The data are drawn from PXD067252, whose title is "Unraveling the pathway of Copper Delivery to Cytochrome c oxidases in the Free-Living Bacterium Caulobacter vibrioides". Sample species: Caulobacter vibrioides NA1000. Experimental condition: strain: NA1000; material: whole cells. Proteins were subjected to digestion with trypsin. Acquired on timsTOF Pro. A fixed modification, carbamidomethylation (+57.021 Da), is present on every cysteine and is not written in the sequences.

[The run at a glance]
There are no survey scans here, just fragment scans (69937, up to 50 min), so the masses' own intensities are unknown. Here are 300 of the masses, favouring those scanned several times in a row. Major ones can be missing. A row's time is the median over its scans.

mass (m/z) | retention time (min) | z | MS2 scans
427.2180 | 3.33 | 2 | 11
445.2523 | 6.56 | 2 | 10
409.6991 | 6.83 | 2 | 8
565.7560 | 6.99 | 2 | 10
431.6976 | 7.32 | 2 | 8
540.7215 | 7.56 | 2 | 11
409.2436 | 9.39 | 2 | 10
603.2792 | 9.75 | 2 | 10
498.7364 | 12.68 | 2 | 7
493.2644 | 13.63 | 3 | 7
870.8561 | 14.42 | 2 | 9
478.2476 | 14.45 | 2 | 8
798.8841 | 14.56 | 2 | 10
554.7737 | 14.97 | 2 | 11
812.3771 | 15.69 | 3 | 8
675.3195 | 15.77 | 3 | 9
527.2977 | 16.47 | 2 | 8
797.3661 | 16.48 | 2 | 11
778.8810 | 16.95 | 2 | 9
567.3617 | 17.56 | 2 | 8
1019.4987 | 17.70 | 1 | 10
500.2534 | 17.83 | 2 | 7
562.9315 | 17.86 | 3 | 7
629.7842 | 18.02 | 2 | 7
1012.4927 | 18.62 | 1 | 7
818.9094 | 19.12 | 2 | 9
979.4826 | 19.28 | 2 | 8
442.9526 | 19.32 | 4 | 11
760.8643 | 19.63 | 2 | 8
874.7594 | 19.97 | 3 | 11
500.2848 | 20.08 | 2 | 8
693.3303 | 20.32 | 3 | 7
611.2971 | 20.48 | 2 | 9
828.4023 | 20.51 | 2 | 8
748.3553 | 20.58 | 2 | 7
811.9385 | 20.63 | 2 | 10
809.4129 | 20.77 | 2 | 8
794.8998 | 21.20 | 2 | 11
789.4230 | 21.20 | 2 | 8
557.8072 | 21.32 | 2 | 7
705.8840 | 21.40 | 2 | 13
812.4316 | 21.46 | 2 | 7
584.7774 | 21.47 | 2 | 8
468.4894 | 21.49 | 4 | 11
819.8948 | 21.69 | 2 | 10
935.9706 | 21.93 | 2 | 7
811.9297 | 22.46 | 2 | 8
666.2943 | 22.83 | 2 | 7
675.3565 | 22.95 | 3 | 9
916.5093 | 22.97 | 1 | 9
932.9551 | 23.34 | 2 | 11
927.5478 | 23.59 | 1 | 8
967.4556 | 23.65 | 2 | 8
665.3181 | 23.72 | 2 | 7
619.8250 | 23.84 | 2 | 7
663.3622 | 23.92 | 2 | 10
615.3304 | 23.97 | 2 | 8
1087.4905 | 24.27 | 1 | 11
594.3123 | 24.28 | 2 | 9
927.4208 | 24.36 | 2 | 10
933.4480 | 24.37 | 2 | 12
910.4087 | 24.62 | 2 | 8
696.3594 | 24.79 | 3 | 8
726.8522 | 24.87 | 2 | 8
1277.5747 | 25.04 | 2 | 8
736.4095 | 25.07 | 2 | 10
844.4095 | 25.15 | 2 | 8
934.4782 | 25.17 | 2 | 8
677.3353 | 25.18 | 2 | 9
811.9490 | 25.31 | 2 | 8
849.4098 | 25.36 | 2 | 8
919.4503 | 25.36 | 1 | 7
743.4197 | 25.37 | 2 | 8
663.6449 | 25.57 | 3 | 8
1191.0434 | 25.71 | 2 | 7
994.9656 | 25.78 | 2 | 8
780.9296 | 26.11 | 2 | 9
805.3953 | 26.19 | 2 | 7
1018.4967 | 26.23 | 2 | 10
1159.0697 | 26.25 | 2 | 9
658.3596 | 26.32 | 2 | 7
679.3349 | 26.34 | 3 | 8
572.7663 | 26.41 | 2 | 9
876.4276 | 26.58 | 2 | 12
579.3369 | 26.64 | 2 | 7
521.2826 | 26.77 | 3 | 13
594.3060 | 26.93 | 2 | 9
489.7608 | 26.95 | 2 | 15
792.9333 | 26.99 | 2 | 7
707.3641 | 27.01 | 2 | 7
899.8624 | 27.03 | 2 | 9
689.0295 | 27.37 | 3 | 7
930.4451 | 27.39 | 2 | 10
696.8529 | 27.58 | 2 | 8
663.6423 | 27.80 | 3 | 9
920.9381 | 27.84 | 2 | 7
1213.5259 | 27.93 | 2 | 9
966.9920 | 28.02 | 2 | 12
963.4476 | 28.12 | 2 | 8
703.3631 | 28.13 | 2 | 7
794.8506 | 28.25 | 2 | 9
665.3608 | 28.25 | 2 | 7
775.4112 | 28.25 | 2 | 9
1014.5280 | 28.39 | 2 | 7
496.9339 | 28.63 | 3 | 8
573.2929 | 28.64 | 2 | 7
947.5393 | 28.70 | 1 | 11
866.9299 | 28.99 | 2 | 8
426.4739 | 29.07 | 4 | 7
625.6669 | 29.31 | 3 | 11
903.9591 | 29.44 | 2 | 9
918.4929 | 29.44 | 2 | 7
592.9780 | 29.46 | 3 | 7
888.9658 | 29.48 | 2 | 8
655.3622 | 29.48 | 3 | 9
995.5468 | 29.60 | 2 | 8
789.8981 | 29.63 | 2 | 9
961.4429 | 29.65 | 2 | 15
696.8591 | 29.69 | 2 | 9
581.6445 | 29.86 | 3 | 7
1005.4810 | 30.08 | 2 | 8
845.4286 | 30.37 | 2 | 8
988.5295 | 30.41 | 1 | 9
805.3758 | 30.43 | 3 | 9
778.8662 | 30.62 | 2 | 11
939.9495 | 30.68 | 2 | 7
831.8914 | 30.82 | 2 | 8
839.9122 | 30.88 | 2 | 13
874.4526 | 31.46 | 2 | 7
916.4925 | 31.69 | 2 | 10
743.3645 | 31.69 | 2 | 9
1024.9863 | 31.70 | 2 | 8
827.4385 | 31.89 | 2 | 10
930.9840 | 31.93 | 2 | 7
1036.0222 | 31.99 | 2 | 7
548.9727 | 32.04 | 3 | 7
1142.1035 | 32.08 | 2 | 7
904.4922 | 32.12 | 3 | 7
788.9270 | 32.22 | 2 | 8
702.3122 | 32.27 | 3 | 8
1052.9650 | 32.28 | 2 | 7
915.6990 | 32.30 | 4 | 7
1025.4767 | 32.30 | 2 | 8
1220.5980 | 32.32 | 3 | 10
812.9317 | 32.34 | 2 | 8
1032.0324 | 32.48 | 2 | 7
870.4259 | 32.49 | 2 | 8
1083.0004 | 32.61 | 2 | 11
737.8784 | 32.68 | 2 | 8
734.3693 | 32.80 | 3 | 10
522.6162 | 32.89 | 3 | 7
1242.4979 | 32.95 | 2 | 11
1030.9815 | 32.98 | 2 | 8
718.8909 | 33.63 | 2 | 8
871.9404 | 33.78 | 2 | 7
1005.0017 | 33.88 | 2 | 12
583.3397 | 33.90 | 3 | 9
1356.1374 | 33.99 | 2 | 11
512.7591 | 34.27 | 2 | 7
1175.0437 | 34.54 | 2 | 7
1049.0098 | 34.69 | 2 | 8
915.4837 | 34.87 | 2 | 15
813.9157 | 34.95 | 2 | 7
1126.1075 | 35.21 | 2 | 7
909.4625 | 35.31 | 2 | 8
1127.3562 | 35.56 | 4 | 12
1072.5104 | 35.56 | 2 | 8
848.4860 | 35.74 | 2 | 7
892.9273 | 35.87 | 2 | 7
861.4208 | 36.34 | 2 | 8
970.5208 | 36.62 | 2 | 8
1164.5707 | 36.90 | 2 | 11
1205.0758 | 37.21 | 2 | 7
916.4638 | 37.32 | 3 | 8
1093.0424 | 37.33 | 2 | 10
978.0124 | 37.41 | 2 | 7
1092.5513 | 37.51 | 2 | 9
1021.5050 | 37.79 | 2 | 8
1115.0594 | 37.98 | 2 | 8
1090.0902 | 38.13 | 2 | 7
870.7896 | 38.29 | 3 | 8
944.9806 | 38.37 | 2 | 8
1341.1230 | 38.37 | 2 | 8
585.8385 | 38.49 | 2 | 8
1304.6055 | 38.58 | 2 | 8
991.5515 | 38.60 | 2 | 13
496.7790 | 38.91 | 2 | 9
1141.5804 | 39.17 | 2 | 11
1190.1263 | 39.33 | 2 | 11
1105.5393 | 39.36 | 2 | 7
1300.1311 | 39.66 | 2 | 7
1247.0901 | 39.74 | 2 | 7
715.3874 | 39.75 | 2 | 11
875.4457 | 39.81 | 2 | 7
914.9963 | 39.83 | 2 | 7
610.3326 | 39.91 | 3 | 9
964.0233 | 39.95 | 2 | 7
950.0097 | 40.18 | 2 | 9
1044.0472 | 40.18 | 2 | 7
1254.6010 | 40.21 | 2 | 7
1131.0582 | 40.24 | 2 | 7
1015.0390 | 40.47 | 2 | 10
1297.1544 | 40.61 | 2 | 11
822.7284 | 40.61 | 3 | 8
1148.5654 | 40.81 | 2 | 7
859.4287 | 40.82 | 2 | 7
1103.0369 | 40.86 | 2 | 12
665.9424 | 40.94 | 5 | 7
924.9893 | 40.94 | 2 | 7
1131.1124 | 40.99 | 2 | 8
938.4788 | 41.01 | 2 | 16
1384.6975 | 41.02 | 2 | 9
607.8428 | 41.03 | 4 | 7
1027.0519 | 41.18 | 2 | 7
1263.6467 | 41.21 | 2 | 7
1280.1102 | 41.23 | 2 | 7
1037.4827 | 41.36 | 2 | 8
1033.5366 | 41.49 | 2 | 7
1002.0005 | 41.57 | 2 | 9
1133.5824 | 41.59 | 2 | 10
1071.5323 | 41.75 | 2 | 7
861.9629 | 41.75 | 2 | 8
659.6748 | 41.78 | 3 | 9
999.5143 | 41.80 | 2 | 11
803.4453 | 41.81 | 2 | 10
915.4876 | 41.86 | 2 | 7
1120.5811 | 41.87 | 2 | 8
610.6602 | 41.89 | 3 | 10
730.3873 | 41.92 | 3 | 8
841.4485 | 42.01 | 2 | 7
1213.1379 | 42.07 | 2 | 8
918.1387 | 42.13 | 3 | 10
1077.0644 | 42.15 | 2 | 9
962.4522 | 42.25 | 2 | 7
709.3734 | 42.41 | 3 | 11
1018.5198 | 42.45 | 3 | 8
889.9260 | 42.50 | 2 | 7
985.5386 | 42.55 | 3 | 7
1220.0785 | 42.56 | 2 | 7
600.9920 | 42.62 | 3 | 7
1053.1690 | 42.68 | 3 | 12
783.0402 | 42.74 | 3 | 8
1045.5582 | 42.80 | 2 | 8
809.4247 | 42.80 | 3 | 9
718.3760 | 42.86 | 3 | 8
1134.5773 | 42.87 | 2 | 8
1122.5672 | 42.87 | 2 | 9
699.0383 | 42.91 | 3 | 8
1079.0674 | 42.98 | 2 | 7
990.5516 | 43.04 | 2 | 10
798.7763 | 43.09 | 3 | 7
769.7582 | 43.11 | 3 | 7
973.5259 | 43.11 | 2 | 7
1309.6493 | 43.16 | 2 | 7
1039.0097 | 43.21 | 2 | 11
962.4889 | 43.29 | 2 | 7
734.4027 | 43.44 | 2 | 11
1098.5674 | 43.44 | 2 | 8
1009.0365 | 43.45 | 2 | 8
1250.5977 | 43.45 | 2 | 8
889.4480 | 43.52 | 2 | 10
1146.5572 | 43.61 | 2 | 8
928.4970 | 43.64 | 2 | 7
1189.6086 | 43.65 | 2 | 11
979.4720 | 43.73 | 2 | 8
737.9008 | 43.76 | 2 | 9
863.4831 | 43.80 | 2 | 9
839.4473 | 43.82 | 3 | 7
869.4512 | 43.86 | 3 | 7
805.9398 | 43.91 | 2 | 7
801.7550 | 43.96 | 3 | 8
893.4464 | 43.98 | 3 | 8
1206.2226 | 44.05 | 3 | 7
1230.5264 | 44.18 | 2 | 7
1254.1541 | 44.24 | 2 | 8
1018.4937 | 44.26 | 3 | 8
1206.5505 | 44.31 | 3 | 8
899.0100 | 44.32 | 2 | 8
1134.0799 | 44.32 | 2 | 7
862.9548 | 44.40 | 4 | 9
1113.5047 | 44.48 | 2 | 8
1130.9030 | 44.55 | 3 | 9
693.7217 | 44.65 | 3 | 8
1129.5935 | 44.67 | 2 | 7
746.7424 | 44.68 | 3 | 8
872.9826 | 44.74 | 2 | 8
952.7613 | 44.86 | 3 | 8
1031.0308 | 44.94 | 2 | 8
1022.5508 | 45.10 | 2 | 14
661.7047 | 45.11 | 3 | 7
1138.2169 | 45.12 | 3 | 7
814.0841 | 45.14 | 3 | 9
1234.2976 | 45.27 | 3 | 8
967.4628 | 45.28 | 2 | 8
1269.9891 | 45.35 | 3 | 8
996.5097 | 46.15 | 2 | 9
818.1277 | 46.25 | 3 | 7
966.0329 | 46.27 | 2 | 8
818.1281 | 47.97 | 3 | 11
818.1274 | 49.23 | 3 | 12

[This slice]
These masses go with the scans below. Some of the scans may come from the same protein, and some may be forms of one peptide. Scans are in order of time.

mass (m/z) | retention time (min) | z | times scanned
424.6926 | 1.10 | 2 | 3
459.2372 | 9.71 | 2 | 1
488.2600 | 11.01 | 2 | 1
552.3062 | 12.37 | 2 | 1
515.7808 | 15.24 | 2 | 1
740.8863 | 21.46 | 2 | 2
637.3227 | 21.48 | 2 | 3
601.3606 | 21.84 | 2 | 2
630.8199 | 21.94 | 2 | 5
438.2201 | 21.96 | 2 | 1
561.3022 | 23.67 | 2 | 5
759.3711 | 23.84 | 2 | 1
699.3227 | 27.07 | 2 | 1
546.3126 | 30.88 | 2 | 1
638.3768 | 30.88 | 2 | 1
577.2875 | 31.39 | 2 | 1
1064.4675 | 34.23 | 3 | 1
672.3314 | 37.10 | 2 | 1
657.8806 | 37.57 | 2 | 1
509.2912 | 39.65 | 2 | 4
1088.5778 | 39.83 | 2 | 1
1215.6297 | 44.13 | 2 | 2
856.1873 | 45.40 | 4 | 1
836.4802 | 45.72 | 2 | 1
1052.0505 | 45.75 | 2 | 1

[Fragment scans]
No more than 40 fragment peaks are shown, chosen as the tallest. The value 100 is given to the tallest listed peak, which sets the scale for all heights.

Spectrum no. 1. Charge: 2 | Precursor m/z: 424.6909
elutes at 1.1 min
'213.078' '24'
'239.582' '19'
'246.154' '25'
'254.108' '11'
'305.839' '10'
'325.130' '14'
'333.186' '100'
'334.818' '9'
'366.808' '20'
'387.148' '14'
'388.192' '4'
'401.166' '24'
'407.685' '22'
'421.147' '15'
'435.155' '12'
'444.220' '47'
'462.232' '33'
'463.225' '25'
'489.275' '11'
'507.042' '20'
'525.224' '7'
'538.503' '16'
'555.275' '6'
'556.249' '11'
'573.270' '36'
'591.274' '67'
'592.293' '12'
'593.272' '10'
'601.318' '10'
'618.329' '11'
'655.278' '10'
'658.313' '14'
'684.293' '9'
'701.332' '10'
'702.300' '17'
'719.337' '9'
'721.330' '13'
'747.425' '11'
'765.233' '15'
Peptide call: EQEESAR
How sure: 0.99
Source protein: Large ribosomal subunit protein bL19 (rplS, P58167)
Identified fragments: y3 = 333.19; y5 = 591.27; y4-H2O = 444.22; y5-H2O = 573.27; y4 = 462.23; y2 = 246.15; y6-NH3 = 702.30; b3 = 387.15; y6-H2O = 701.33; y6 = 719.34

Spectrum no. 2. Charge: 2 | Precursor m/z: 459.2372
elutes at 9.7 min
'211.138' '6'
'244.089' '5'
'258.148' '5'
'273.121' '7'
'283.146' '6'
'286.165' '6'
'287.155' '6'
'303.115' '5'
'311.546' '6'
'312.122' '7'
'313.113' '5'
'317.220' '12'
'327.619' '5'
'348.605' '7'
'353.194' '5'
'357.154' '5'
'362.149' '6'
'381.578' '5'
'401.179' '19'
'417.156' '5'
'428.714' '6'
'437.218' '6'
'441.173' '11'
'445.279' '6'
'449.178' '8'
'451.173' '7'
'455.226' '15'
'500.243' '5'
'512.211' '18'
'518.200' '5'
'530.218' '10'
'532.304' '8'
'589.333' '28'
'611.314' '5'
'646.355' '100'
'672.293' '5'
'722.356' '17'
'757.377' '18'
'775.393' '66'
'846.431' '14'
Peptide call: AAEGGSQAVK
How sure: 0.99
Source protein: Acyl-CoA dehydrogenase (CCNA_03184, A0A0H3CAZ0)
Identified fragments: y7 = 646.36; y8 = 775.39; y6 = 589.33; y8-H2O = 757.38; y9 = 846.43; y3 = 317.22; y5 = 532.30; internal-GSQ = 273.12; y4 = 445.28; y6-H2O 2+ = 286.17; y5-NH3 2+ = 258.15; b8 = 672.29

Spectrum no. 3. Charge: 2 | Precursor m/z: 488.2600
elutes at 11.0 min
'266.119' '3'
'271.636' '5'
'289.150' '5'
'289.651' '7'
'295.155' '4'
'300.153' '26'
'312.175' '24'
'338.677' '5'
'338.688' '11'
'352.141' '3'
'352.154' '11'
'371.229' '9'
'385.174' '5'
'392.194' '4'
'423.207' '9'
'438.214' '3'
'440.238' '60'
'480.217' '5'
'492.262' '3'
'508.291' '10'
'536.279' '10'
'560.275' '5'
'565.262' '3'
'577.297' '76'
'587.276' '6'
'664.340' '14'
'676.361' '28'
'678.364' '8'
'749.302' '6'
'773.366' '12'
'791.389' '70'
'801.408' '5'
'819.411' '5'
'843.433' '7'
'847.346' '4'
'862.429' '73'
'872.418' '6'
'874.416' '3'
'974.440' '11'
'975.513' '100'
Peptide call: LADVHQHR
How sure: 0.99
Source protein: Acyl-CoA dehydrogenase (CCNA_03184, A0A0H3CAZ0)
Identified fragments: p = 975.51; y4 = 577.30; y7 = 862.43; y6 = 791.39; y3 = 440.24; y5 = 676.36; b3 = 300.15; y2 = 312.18; b6 = 664.34; y6-H2O = 773.37; y5 2+ = 338.69; b5 = 536.28; y3-NH3 = 423.21; y4-NH3 = 560.28; internal-DVHQ = 480.22; b7 = 801.41; y4 2+ = 289.15; y2-NH3 = 295.16; b7-H2O 2+ = 392.19

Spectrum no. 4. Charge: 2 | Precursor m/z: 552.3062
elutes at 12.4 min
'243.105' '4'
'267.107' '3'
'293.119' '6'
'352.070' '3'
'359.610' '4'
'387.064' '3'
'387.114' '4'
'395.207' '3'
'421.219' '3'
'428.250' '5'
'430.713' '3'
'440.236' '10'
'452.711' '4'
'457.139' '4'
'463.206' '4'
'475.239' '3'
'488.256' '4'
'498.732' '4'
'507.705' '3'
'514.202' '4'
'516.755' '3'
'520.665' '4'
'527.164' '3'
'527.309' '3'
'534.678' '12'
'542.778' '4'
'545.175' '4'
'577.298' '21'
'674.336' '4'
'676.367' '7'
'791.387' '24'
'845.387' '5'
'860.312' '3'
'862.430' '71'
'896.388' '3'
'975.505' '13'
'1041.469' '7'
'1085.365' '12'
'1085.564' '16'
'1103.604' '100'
Against scan 3, the neutral mass is about 128.09 Da heavier. Recurring here: scan 3's y3, y4, y5, y6 and y7. Shifted by that mass: that scan's b3 to 428.25 (b4 here).
Peptide call: KLADVHQHR
How sure: 0.99
Source protein: Acyl-CoA dehydrogenase (CCNA_03184, A0A0H3CAZ0)
Identified fragments: p = 1103.60; y7 = 862.43; y6 = 791.39; y4 = 577.30; y8 = 975.51; y3 = 440.24; y5 = 676.37; b4 = 428.25; y7-NH3 = 845.39; y8 2+ = 488.26; b5 = 527.31

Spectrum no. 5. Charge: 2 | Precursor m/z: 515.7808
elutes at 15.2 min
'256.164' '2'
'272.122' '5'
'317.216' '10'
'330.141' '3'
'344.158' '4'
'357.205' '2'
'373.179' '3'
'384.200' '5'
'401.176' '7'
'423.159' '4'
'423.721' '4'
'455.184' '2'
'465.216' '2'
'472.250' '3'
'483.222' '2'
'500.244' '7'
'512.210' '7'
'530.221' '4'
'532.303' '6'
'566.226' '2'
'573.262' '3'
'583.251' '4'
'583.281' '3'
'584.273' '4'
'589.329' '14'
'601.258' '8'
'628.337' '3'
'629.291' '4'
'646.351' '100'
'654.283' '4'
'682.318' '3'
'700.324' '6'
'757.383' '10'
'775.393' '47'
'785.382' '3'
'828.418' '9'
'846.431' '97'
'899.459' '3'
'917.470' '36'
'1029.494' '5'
Against scan 2, this peptide measures about 113.09 Da heavier. The peaks in common include scan 2's y3, y5, y6, y7, y8 and y9. Shifted by that mass: scan 2's b8 to 785.38 (b9 here).
Peptide call: LAAEGGSQAVK
How sure: 0.99
Source protein: Acyl-CoA dehydrogenase (CCNA_03184, A0A0H3CAZ0)
Identified fragments: y7 = 646.35; y9 = 846.43; y8 = 775.39; y10 = 917.47; y6 = 589.33; y3 = 317.22; y8-H2O = 757.38; y9-H2O = 828.42; y5 = 532.30; internal-AAE = 272.12; y9 2+ = 423.72; internal-GSQA = 344.16; y7-H2O = 628.34; y10-H2O = 899.46; b9 = 785.38; internal-GGSQ = 330.14; b3 = 256.16

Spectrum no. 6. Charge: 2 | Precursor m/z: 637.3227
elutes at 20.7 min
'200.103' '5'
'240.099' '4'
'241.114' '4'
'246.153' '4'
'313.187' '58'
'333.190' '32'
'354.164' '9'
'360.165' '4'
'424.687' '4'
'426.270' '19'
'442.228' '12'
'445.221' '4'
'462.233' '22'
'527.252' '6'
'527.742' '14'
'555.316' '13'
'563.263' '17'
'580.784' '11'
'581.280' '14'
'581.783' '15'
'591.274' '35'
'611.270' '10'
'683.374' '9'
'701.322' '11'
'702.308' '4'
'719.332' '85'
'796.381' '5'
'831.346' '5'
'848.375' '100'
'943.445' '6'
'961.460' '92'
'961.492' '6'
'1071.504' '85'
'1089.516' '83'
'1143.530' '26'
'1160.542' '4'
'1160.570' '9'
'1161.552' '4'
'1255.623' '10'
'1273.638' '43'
Compared with scan 1, this peptide measures about 425.26 Da heavier. Shared peaks include that scan's y2, y3, y4, y5 and y6.
Peptide call: IAQLEQEESAR
How sure: 0.99
Source protein: Large ribosomal subunit protein bL19 (rplS, P58167)
Identified fragments: y7 = 848.38; y8 = 961.46; y9-H2O = 1071.50; y6 = 719.33; y9 = 1089.52; b3 = 313.19; p = 1273.64; y5 = 591.27; y3 = 333.19; y10-NH3 = 1143.53; y4 = 462.23; b4 = 426.27; y10 2+ iso2 = 581.78; y10 2+ iso1 = 581.28; b5 = 555.32; internal-AQLE = 442.23; y10 2+ = 580.78; y6-H2O = 701.32; b6 = 683.37; y8-H2O = 943.45; y7-NH3 = 831.35; internal-AQ = 200.10; y2 = 246.15; y7 2+ = 424.69; y6 2+ = 360.17; y10 = 1160.54; y10 iso1 = 1161.55; y6-NH3 = 702.31

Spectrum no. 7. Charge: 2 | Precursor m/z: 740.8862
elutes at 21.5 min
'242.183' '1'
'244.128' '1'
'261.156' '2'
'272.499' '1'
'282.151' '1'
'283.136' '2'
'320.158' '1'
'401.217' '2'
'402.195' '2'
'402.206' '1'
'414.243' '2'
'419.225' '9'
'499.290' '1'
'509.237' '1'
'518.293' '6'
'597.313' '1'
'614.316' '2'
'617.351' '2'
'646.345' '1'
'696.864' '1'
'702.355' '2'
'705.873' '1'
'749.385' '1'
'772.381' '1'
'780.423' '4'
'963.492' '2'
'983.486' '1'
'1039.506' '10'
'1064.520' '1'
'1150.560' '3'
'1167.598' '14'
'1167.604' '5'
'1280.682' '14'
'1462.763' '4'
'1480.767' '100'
Peptide call: AELKGDSYVVTGNK
How sure: 0.99
Source protein: Acyl-CoA dehydrogenase (CCNA_03184, A0A0H3CAZ0)
Identified fragments: p = 1480.77; y12 = 1280.68; y11 = 1167.60; y10 = 1039.51; y4 = 419.23; y5 = 518.29; y7 = 780.42; y11-NH3 = 1150.56; y4-H2O = 401.22; b9 = 963.49; y2 = 261.16; y4-NH3 = 402.20; b6 = 614.32; y2-NH3 = 244.13; b5 = 499.29; y13-NH3 2+ = 696.86

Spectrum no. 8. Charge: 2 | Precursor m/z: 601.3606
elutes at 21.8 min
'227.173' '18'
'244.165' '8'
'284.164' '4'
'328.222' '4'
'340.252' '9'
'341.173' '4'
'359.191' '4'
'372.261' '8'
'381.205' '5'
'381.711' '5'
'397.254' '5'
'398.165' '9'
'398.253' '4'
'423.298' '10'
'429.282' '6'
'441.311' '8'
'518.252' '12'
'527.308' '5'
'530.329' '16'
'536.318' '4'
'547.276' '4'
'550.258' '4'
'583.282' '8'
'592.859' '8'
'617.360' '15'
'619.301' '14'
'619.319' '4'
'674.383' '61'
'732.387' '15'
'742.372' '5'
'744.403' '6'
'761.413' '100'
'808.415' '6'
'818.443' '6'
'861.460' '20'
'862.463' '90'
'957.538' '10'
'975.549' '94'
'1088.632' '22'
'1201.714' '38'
Peptide call: LLLTSGSTGKPK
How sure: 0.99
Source protein: Feruloyl-CoA synthetase (CCNA_00395, A0A0H3C4G9)
Identified fragments: y8 = 761.41; y10 = 975.55; y9 = 862.46; y7 = 674.38; p = 1201.71; y11 = 1088.63; b2 = 227.17; y5 = 530.33; y6 = 617.36; y10-H2O = 957.54; b4-H2O = 423.30; y3 = 372.26; y2 = 244.17; b4 = 441.31; y4 = 429.28; y8 2+ = 381.21; internal-LTSG = 359.19; internal-LLT = 328.22

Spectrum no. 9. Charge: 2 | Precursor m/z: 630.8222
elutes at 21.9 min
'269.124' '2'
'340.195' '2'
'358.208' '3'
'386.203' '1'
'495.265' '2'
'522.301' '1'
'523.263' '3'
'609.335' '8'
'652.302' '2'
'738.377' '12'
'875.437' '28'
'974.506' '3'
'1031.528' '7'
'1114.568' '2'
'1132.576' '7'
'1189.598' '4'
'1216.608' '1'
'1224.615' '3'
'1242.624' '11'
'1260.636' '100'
Peptide call: AGTGVHESFTVR
How sure: 0.99
Source protein: Large ribosomal subunit protein bL19 (rplS, P58167)
Identified fragments: p = 1260.64; y7 = 875.44; y6 = 738.38; y5 = 609.34; y9 = 1031.53; y10 = 1132.58; y11 = 1189.60; y3-NH3 = 358.21; b6 = 523.26; y8 = 974.51; b7 = 652.30; b4-H2O = 269.12; y10-H2O = 1114.57; a6 = 495.27; y4 = 522.30; b5 = 386.20

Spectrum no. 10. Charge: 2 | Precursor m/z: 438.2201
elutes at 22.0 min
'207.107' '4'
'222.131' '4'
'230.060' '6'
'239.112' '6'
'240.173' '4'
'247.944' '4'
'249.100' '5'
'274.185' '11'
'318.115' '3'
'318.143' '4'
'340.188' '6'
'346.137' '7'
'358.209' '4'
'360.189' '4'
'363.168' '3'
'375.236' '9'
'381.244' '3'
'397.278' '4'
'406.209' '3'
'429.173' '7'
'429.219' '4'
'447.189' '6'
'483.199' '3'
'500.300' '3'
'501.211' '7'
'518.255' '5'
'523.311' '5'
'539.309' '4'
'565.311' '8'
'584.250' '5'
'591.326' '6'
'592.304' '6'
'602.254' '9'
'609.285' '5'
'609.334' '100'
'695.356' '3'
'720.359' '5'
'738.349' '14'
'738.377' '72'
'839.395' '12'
Peptide call: HESFTVR
How sure: 0.95
Source protein: Large ribosomal subunit protein bL19 (rplS, P58167)
Identified fragments: y5 = 609.33; y6 = 738.38; y2 = 274.19; b5 = 602.25; y3 = 375.24; b4 = 501.21; a2 = 239.11; y5-H2O = 591.33; y5-NH3 = 592.30; y6-H2O = 720.36; b2-H2O = 249.10; b5-H2O = 584.25; p-H2O 2+ = 429.22; y3-NH3 = 358.21; b4-H2O = 483.20

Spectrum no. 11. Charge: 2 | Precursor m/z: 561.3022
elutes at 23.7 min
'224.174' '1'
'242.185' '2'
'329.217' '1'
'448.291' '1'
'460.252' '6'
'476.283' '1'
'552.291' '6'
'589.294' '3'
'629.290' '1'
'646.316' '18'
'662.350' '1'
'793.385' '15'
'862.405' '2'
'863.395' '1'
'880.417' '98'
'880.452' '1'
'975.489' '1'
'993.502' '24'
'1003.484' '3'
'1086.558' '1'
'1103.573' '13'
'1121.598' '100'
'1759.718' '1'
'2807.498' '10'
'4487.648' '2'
Peptide call: KISFGEGVER
How sure: 0.99
Source protein: Large ribosomal subunit protein bL19 (rplS, P58167)
Identified fragments: p = 1121.60; y8 = 880.42; y9 = 993.50; y6 = 646.32; y7 = 793.39; y4 = 460.25; p-H2O 2+ = 552.29; y5 = 589.29; b2 = 242.19; y8-H2O = 862.41; a4 = 448.29; y9-H2O = 975.49; b4 = 476.28; b3 = 329.22; y6-NH3 = 629.29; b6 = 662.35; y8-NH3 = 863.40; b2-H2O = 224.17

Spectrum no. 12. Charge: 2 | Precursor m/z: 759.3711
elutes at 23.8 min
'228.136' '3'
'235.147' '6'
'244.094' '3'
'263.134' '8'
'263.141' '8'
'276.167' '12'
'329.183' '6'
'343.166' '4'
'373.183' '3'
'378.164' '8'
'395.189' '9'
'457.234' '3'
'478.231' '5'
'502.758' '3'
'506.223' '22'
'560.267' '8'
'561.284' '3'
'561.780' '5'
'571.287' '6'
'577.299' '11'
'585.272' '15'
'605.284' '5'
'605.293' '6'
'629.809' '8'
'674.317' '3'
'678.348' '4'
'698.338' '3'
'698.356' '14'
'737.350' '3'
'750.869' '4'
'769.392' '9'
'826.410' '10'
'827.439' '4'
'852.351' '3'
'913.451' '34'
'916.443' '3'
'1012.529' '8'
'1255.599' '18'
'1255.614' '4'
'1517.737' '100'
Peptide call: YVDQVSGALGHDTR
How sure: 0.99
Source protein: N-methylhydantoinase HyuB (CCNA_02454, A0A0H3C9T9)
Identified fragments: p = 1517.74; y9 = 913.45; b4 = 506.22; y12 = 1255.60; y5 = 585.27; y6 = 698.36; y2 = 276.17; a5 = 577.30; y8 = 826.41; y7 = 769.39; y10 = 1012.53; b3 = 378.16; b2 = 263.14; b5 = 605.29; a2 = 235.15; internal-SGAL = 329.18; y11-H2O 2+ = 561.78; a4 = 478.23; p-NH3 2+ = 750.87; internal-QV = 228.14; b9-NH3 = 916.44; y9 2+ = 457.23; b6-H2O = 674.32; y3-H2O = 373.18; internal-DQ = 244.09

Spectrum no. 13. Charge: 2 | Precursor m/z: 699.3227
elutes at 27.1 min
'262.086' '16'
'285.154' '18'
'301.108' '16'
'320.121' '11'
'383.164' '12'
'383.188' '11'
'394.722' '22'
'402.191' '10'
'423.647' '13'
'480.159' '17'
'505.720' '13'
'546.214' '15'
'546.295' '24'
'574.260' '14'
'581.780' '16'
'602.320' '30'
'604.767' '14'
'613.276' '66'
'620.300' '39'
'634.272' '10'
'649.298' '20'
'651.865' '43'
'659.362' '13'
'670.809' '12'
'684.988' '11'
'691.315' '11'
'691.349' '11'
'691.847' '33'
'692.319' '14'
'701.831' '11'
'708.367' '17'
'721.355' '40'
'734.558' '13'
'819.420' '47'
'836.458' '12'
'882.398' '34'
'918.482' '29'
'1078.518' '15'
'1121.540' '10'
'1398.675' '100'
Peptide call: TAM(+15.99)CVVSEELSR
How sure: 0.90
Source protein: Acyl-CoA dehydrogenase (CCNA_03184, A0A0H3CAZ0)
Identified fragments: y10 2+ = 613.28; y7 = 819.42; y8 = 918.48; b4 = 480.16; y9 = 1078.52; y10-NH3 2+ = 604.77

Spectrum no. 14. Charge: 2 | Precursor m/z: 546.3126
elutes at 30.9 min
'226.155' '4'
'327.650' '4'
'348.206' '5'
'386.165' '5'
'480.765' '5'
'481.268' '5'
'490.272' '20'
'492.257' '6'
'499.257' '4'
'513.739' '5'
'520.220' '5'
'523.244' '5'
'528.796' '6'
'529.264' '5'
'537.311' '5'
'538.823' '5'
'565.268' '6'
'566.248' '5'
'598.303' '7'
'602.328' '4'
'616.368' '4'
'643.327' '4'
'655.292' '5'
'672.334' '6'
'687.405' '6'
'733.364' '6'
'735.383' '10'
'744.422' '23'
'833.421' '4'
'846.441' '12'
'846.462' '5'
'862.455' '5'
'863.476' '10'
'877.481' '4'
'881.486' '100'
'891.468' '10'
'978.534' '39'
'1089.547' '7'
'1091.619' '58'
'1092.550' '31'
Peptide call: LPHGAAIDAVK
How sure: 0.99
Source protein: N-methylhydantoinase HyuB (CCNA_02454, A0A0H3C9T9)
Identified fragments: y9 = 881.49; p = 1091.62; y10 = 978.53; y8 = 744.42; b9 = 846.44; y9-H2O = 863.48; y7 = 687.41; b3 = 348.21; y10-NH3 2+ = 481.27; p-H2O 2+ = 537.31; y10-H2O 2+ = 480.77; y6 = 616.37

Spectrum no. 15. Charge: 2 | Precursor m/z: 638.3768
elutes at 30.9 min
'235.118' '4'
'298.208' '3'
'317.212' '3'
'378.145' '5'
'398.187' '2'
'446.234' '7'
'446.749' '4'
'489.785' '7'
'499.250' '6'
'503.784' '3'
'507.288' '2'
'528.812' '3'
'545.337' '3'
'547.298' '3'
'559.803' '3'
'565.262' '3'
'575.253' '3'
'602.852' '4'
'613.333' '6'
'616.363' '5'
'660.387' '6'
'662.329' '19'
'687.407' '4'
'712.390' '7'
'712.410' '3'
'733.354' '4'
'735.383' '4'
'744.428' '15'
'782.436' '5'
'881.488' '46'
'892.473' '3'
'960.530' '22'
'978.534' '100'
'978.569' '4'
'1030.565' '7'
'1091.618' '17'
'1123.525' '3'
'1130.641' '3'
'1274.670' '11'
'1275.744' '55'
Compared with scan 14, this peptide measures about 184.13 Da heavier. The peaks in common include scan 14's y6, y7, y8, y9 and y10. Shifted by that mass: scan 14's b9 to 1030.57 (b11 here).
Peptide call: ALLPHGAAIDAVK
How sure: 0.99
Source protein: N-methylhydantoinase HyuB (CCNA_02454, A0A0H3C9T9)
Identified fragments: y10 = 978.53; p = 1275.74; y9 = 881.49; y10-H2O = 960.53; y11 = 1091.62; y8 = 744.43; b11 = 1030.57; b7 = 660.39; y6 = 616.36; y7 = 687.41; internal-PH = 235.12; y12 2+ = 602.85; y5 = 545.34; b3 = 298.21; internal-PHGAAI = 547.30

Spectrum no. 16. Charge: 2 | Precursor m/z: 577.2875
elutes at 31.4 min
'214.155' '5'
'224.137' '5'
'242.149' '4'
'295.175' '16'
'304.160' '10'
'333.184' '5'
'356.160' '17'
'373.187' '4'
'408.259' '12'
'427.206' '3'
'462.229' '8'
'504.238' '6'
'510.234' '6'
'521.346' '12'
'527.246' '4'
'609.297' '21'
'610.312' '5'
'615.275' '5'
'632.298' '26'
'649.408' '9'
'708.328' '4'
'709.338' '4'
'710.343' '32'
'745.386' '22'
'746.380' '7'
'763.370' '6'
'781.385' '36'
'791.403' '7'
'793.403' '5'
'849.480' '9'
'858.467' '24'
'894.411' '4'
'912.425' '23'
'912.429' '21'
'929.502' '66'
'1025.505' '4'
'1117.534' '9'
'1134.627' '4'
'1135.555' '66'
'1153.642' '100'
Peptide call: QLMATFESAR
How sure: 0.99
Source protein: Acyl-CoA dehydrogenase (CCNA_03184, A0A0H3CAZ0)
Identified fragments: y7 = 781.39; y6 = 710.34; y8 = 912.43; y5 = 609.30; b3-NH3 = 356.16; y4 = 462.23; y7-H2O = 763.37; b2-H2O = 224.14; a2 = 214.16; y3 = 333.18; b2 = 242.15; y8-H2O = 894.41; b3 = 373.19; y9 = 1025.51

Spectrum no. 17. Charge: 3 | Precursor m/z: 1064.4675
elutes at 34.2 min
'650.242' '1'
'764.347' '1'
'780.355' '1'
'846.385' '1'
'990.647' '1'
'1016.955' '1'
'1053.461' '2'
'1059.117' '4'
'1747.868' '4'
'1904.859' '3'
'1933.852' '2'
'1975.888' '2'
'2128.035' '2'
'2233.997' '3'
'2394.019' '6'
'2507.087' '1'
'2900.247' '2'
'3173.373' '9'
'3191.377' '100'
Peptide call: QYYETICGGSGAGPDFAGTDAVQTHMTNSR
How sure: 0.90
Source protein: N-methylhydantoinase HyuB (CCNA_02454, A0A0H3C9T9)
Identified fragments: p = 3191.38; y24 = 2394.02; y18 = 1904.86; y23 = 2234.00; y19 = 1975.89; y28 = 2900.25; b6-H2O = 780.36; y20 2+ = 1016.96; y25 = 2507.09; y7 = 846.39

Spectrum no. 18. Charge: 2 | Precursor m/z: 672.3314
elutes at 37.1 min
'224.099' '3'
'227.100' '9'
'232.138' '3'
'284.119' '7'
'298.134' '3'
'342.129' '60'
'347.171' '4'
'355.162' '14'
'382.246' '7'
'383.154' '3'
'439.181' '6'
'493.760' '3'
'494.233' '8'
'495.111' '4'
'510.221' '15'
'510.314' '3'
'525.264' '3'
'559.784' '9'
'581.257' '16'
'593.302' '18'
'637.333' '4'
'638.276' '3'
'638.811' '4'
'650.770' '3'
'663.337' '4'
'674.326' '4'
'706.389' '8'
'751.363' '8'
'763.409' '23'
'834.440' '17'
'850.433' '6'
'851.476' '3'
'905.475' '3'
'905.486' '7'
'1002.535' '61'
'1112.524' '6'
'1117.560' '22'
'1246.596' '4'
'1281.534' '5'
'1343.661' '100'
Peptide call: PEDPAAGLVFDGR
How sure: 0.99
Source protein: Feruloyl-CoA synthetase (CCNA_00395, A0A0H3C4G9)
Identified fragments: p = 1343.66; y10 = 1002.54; b3 = 342.13; y7 = 763.41; y11 = 1117.56; y5 = 593.30; y8 = 834.44; b6 = 581.26; b5 = 510.22; internal-DPAA = 355.16; b2 = 227.10; y4 = 494.23; y6 = 706.39; b8 = 751.36; y9 = 905.49; b4 = 439.18; b9 = 850.43; b11 = 1112.52; y12 = 1246.60; p-H2O 2+ = 663.34; y3 = 347.17; b7 = 638.28; y2 = 232.14

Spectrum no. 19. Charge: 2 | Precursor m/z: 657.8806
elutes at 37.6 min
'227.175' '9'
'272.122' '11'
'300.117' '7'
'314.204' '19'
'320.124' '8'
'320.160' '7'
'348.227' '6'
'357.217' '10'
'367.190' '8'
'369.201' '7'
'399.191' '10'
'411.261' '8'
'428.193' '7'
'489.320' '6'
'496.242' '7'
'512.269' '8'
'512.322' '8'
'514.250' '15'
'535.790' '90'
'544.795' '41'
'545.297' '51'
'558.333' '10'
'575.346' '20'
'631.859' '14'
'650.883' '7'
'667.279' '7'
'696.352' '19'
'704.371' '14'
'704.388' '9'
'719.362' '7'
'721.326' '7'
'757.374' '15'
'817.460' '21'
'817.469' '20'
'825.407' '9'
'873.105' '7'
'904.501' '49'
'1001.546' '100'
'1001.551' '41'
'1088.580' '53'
Peptide call: LLSPSIESIEVK
How sure: 0.99
Source protein: Large ribosomal subunit protein bL19 (rplS, P58167)
Identified fragments: y10-H2O 2+ = 535.79; y10 = 1088.58; y10 2+ iso1 = 545.30; y8 = 904.50; y9 = 1001.55; y10 2+ = 544.80; y5 = 575.35; y7 = 817.47; b3 = 314.20; internal-PSIES = 514.25; y3-H2O = 357.22; y6 = 704.39; b2 = 227.18; b4 = 411.26

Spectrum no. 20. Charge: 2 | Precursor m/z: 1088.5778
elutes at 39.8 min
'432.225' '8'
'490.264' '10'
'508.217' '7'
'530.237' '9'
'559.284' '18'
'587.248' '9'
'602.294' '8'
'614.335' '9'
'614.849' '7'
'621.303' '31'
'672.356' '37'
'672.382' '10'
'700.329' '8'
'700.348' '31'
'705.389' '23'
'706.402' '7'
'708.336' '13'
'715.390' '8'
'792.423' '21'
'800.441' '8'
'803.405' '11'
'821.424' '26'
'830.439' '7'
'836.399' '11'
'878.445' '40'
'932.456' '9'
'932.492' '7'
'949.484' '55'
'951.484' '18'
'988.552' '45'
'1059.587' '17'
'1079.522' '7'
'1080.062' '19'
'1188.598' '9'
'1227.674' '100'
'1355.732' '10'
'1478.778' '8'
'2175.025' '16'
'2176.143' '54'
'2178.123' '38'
Peptide call: IAYAAMSLGAPAAPVSPQYGLK
How sure: 0.90
Source protein: Feruloyl-CoA synthetase (CCNA_00395, A0A0H3C4G9)
Identified fragments: y12 = 1227.67; b10 = 949.48; p = 2176.14; y9 = 988.55; b9 = 878.45; b6 = 621.30; b8 = 821.42; y6 = 705.39; y7 = 792.42; p-NH3 2+ = 1080.06; internal-PQYGL = 559.28; y10 = 1059.59; b7 = 708.34; b8-H2O = 803.41; y14 = 1355.73; b5 = 490.26; y12 2+ = 614.34; b13 = 1188.60

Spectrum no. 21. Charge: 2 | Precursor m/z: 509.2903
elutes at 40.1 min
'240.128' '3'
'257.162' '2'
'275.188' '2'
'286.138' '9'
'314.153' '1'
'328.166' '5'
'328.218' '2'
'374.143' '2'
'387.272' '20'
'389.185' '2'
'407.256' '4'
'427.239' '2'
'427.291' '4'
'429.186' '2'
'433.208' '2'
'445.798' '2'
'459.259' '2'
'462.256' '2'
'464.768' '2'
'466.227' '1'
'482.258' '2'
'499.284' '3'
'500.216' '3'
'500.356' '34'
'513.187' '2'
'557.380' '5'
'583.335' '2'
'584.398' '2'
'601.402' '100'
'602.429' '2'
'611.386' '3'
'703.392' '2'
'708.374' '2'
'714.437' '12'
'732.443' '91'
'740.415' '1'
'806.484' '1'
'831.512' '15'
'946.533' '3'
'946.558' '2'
Peptide call: ADVMTLLVR
How sure: 0.99
Source protein: Acyl-CoA dehydrogenase (CCNA_03184, A0A0H3CAZ0)
Identified fragments: y5 = 601.40; y6 = 732.44; y4 = 500.36; y3 = 387.27; y7 = 831.51; y6-H2O = 714.44; b3 = 286.14; y7-H2O 2+ = 407.26; internal-TLLV = 427.29; y8 = 946.53; b5-H2O = 500.22; internal-MTLL = 459.26; y8-H2O 2+ = 464.77; y2-NH3 = 257.16

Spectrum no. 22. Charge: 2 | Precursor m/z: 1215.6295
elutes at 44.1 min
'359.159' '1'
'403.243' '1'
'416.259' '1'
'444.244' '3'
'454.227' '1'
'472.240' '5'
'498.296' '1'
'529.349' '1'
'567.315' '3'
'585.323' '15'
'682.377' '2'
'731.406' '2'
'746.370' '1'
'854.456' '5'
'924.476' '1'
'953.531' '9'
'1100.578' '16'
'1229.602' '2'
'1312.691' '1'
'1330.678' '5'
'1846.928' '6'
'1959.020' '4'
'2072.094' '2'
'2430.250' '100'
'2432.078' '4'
Peptide call: ASAEILPTAVFTEPNTGSDLGALR
How sure: 0.99
Source protein: Acyl-CoA dehydrogenase (CCNA_03184, A0A0H3CAZ0)
Identified fragments: p = 2430.25; b11 = 1100.58; b6 = 585.32; b10 = 953.53; b5 = 472.24; b9 = 854.46; b13 = 1330.68; y19 = 1959.02; b6-H2O = 567.32; a5 = 444.24; y20 = 2072.09; y7 = 731.41; b7 = 682.38; y12 = 1229.60; b4 = 359.16; b13-H2O = 1312.69; y5 = 529.35; y4 = 416.26; b5-H2O = 454.23

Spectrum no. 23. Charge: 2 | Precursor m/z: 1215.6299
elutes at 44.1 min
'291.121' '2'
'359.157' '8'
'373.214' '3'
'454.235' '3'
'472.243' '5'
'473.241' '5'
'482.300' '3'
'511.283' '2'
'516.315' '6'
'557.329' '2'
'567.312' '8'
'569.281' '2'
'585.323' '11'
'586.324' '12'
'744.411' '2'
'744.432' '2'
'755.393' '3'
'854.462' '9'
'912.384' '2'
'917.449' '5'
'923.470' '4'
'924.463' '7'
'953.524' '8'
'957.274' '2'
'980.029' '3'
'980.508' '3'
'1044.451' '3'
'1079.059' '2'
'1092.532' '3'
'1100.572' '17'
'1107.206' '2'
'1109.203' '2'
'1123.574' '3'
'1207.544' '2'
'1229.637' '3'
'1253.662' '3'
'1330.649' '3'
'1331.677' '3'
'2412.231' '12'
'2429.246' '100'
Same precursor as scan 22 and at about the same time. The peaks in common include scan 22's b4, b5, b6, b9 and b10.
Peptide call: ASAEILPTAVFTEPNTGSDLGALR
How sure: 0.90
Source protein: Acyl-CoA dehydrogenase (CCNA_03184, A0A0H3CAZ0)
Identified fragments: y11 = 1100.57; b6 = 585.32; b9 = 854.46; b10 = 953.52; b6-H2O = 567.31; b4 = 359.16; b5 = 472.24; y18 2+ = 923.47; b5-H2O = 454.24; y13 = 1330.65; y19 2+ = 980.03; a6 = 557.33

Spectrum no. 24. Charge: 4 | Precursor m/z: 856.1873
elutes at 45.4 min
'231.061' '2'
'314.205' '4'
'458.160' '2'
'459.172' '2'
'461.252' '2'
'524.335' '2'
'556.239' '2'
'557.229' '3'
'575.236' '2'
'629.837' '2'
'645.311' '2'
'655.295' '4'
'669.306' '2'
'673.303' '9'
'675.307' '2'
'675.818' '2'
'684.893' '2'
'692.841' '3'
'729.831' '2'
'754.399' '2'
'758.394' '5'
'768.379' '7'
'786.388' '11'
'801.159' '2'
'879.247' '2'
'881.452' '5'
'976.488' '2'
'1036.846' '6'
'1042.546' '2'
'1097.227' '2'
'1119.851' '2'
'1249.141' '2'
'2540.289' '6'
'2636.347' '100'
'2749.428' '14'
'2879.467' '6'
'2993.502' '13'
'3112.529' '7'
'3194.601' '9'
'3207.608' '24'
Peptide call: TLVDDEIPMNDGCLRPVELVIPEGSMLRPR
How sure: 0.60
Source protein: N-methylhydantoinase HyuB (CCNA_02454, A0A0H3C9T9), if the peptide is right
Identified fragments: y23 = 2636.35; y28 = 3207.61; y24 = 2749.43; y26 = 2993.50; b7 = 786.39; b6 = 673.30; b7-H2O = 768.38; y27 3+ = 1036.85; a7 = 758.39; b6-H2O = 655.30; b3 = 314.21; internal-VDDE = 459.17; a6 = 645.31; y9 = 1042.55; internal-DD = 231.06; y4-NH3 = 524.34

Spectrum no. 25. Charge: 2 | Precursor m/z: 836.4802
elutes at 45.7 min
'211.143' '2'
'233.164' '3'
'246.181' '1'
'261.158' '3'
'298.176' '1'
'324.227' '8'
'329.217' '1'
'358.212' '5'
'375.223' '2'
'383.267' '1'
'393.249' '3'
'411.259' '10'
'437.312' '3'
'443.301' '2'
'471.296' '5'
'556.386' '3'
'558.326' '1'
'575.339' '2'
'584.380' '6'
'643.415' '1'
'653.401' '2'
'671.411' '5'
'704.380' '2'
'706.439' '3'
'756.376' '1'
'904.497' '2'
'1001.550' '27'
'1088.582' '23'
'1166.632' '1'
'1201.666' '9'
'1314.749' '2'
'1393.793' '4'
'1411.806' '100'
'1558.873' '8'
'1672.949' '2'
Compared with scan 19, this peptide measures about 357.20 Da heavier. The peaks in common include that scan's y5, y6, y8, y9 and y10. Moved by the same mass: that scan's b2 to 584.38 (b5 here), b3 to 671.41 (b6 here).
Peptide call: LFPLLSPSIESIEVK
How sure: 0.99
Source protein: Large ribosomal subunit protein bL19 (rplS, P58167)
Identified fragments: y13 = 1411.81; y9 = 1001.55; y10 = 1088.58; internal-PLLS = 411.26; y11 = 1201.67; y14 = 1558.87; internal-PLL = 324.23; b5 = 584.38; b6 = 671.41; b4 = 471.30; b3 = 358.21; y13-H2O = 1393.79; a5 = 556.39; a2 = 233.16; b2 = 261.16; y12 = 1314.75; y5 = 575.34; y8 = 904.50; internal-PL = 211.14; y6 = 704.38; y3 = 375.22; a4 = 443.30; b6-H2O = 653.40; a6 = 643.42; internal-LSP = 298.18; y2 = 246.18

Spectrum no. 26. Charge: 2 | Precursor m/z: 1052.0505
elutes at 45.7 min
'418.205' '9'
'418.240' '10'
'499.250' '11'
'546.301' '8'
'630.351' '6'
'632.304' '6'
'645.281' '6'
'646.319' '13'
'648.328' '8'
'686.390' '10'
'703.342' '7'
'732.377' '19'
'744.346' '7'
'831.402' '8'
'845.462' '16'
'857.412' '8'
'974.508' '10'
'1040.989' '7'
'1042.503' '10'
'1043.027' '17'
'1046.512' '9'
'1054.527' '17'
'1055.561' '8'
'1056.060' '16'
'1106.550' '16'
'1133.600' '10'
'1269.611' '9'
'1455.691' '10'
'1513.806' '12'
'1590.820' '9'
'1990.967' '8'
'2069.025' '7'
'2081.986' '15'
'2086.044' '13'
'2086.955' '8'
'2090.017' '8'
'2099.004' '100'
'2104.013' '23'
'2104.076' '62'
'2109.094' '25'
Peptide call: TVEEEGVLIENFLLVEGGR
How sure: 0.90
Source protein: N-methylhydantoinase HyuB (CCNA_02454, A0A0H3C9T9)
Identified fragments: p-H2O 2+ = 1043.03; y10 = 1133.60; y4 = 418.21; b8 = 857.41; b7 = 744.35; b6 = 645.28; y6 = 630.35

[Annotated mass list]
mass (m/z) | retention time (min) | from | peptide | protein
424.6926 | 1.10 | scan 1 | EQEESAR | rplS
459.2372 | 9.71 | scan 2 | AAEGGSQAVK | Acyl-CoA dehydrogenase (A0A0H3CAZ0)
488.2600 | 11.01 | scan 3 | LADVHQHR | Acyl-CoA dehydrogenase (A0A0H3CAZ0)
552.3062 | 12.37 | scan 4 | KLADVHQHR | Acyl-CoA dehydrogenase (A0A0H3CAZ0)
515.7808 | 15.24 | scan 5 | LAAEGGSQAVK | Acyl-CoA dehydrogenase (A0A0H3CAZ0)
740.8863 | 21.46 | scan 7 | AELKGDSYVVTGNK | Acyl-CoA dehydrogenase (A0A0H3CAZ0)
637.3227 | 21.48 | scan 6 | IAQLEQEESAR | rplS
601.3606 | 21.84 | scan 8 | LLLTSGSTGKPK | Feruloyl-CoA synthetase (A0A0H3C4G9)
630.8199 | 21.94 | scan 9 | AGTGVHESFTVR | rplS
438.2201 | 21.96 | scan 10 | HESFTVR | rplS
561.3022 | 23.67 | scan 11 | KISFGEGVER | rplS
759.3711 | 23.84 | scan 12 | YVDQVSGALGHDTR | N-methylhydantoinase HyuB (A0A0H3C9T9)
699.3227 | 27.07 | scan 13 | TAM(+15.99)CVVSEELSR | Acyl-CoA dehydrogenase (A0A0H3CAZ0)
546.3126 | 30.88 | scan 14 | LPHGAAIDAVK | N-methylhydantoinase HyuB (A0A0H3C9T9)
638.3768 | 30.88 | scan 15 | ALLPHGAAIDAVK | N-methylhydantoinase HyuB (A0A0H3C9T9)
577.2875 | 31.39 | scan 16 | QLMATFESAR | Acyl-CoA dehydrogenase (A0A0H3CAZ0)
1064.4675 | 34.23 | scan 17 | QYYETICGGSGAGPDFAGTDAVQTHMTNSR | N-methylhydantoinase HyuB (A0A0H3C9T9)
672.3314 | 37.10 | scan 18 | PEDPAAGLVFDGR | Feruloyl-CoA synthetase (A0A0H3C4G9)
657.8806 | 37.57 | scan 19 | LLSPSIESIEVK | rplS
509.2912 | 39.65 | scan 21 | ADVMTLLVR | Acyl-CoA dehydrogenase (A0A0H3CAZ0)
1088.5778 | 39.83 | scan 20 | IAYAAMSLGAPAAPVSPQYGLK | Feruloyl-CoA synthetase (A0A0H3C4G9)
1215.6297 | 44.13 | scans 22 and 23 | ASAEILPTAVFTEPNTGSDLGALR | Acyl-CoA dehydrogenase (A0A0H3CAZ0)
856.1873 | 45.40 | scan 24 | TLVDDEIPMNDGCLRPVELVIPEGSMLRPR (uncertain) | N-methylhydantoinase HyuB (A0A0H3C9T9), if the peptide is right
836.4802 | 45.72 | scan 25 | LFPLLSPSIESIEVK | rplS
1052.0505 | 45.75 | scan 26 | TVEEEGVLIENFLLVEGGR | N-methylhydantoinase HyuB (A0A0H3C9T9)

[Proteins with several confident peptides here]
- Scans 1, 6, 9, 10, 11, 19 and 25: 7 peptides of Large ribosomal subunit protein bL19 (rplS, P58167). These scans cover residues 6-16 and 57-93 of its 131 residues.
- Scans 2, 3, 4, 5, 7, 13, 16, 21, 22 and 23: 9 peptides of Acyl-CoA dehydrogenase (CCNA_03184, A0A0H3CAZ0). These scans cover residues 54-62, 146-156, 240-251, 287-310, 313-326, 335-343 and 416-425 of its 564 residues.
- Scans 8, 18 and 20: 3 peptides of Feruloyl-CoA synthetase (CCNA_00395, A0A0H3C4G9). These scans cover residues 113-134, 209-220 and 448-460 of its 596 residues.
- Scans 12, 14, 15, 17 and 26: 5 peptides of N-methylhydantoinase HyuB (CCNA_02454, A0A0H3C9T9). These scans cover residues 51-63, 216-229, 824-842 and 1051-1080 of its 1192 residues. Scan 24 may belong here too.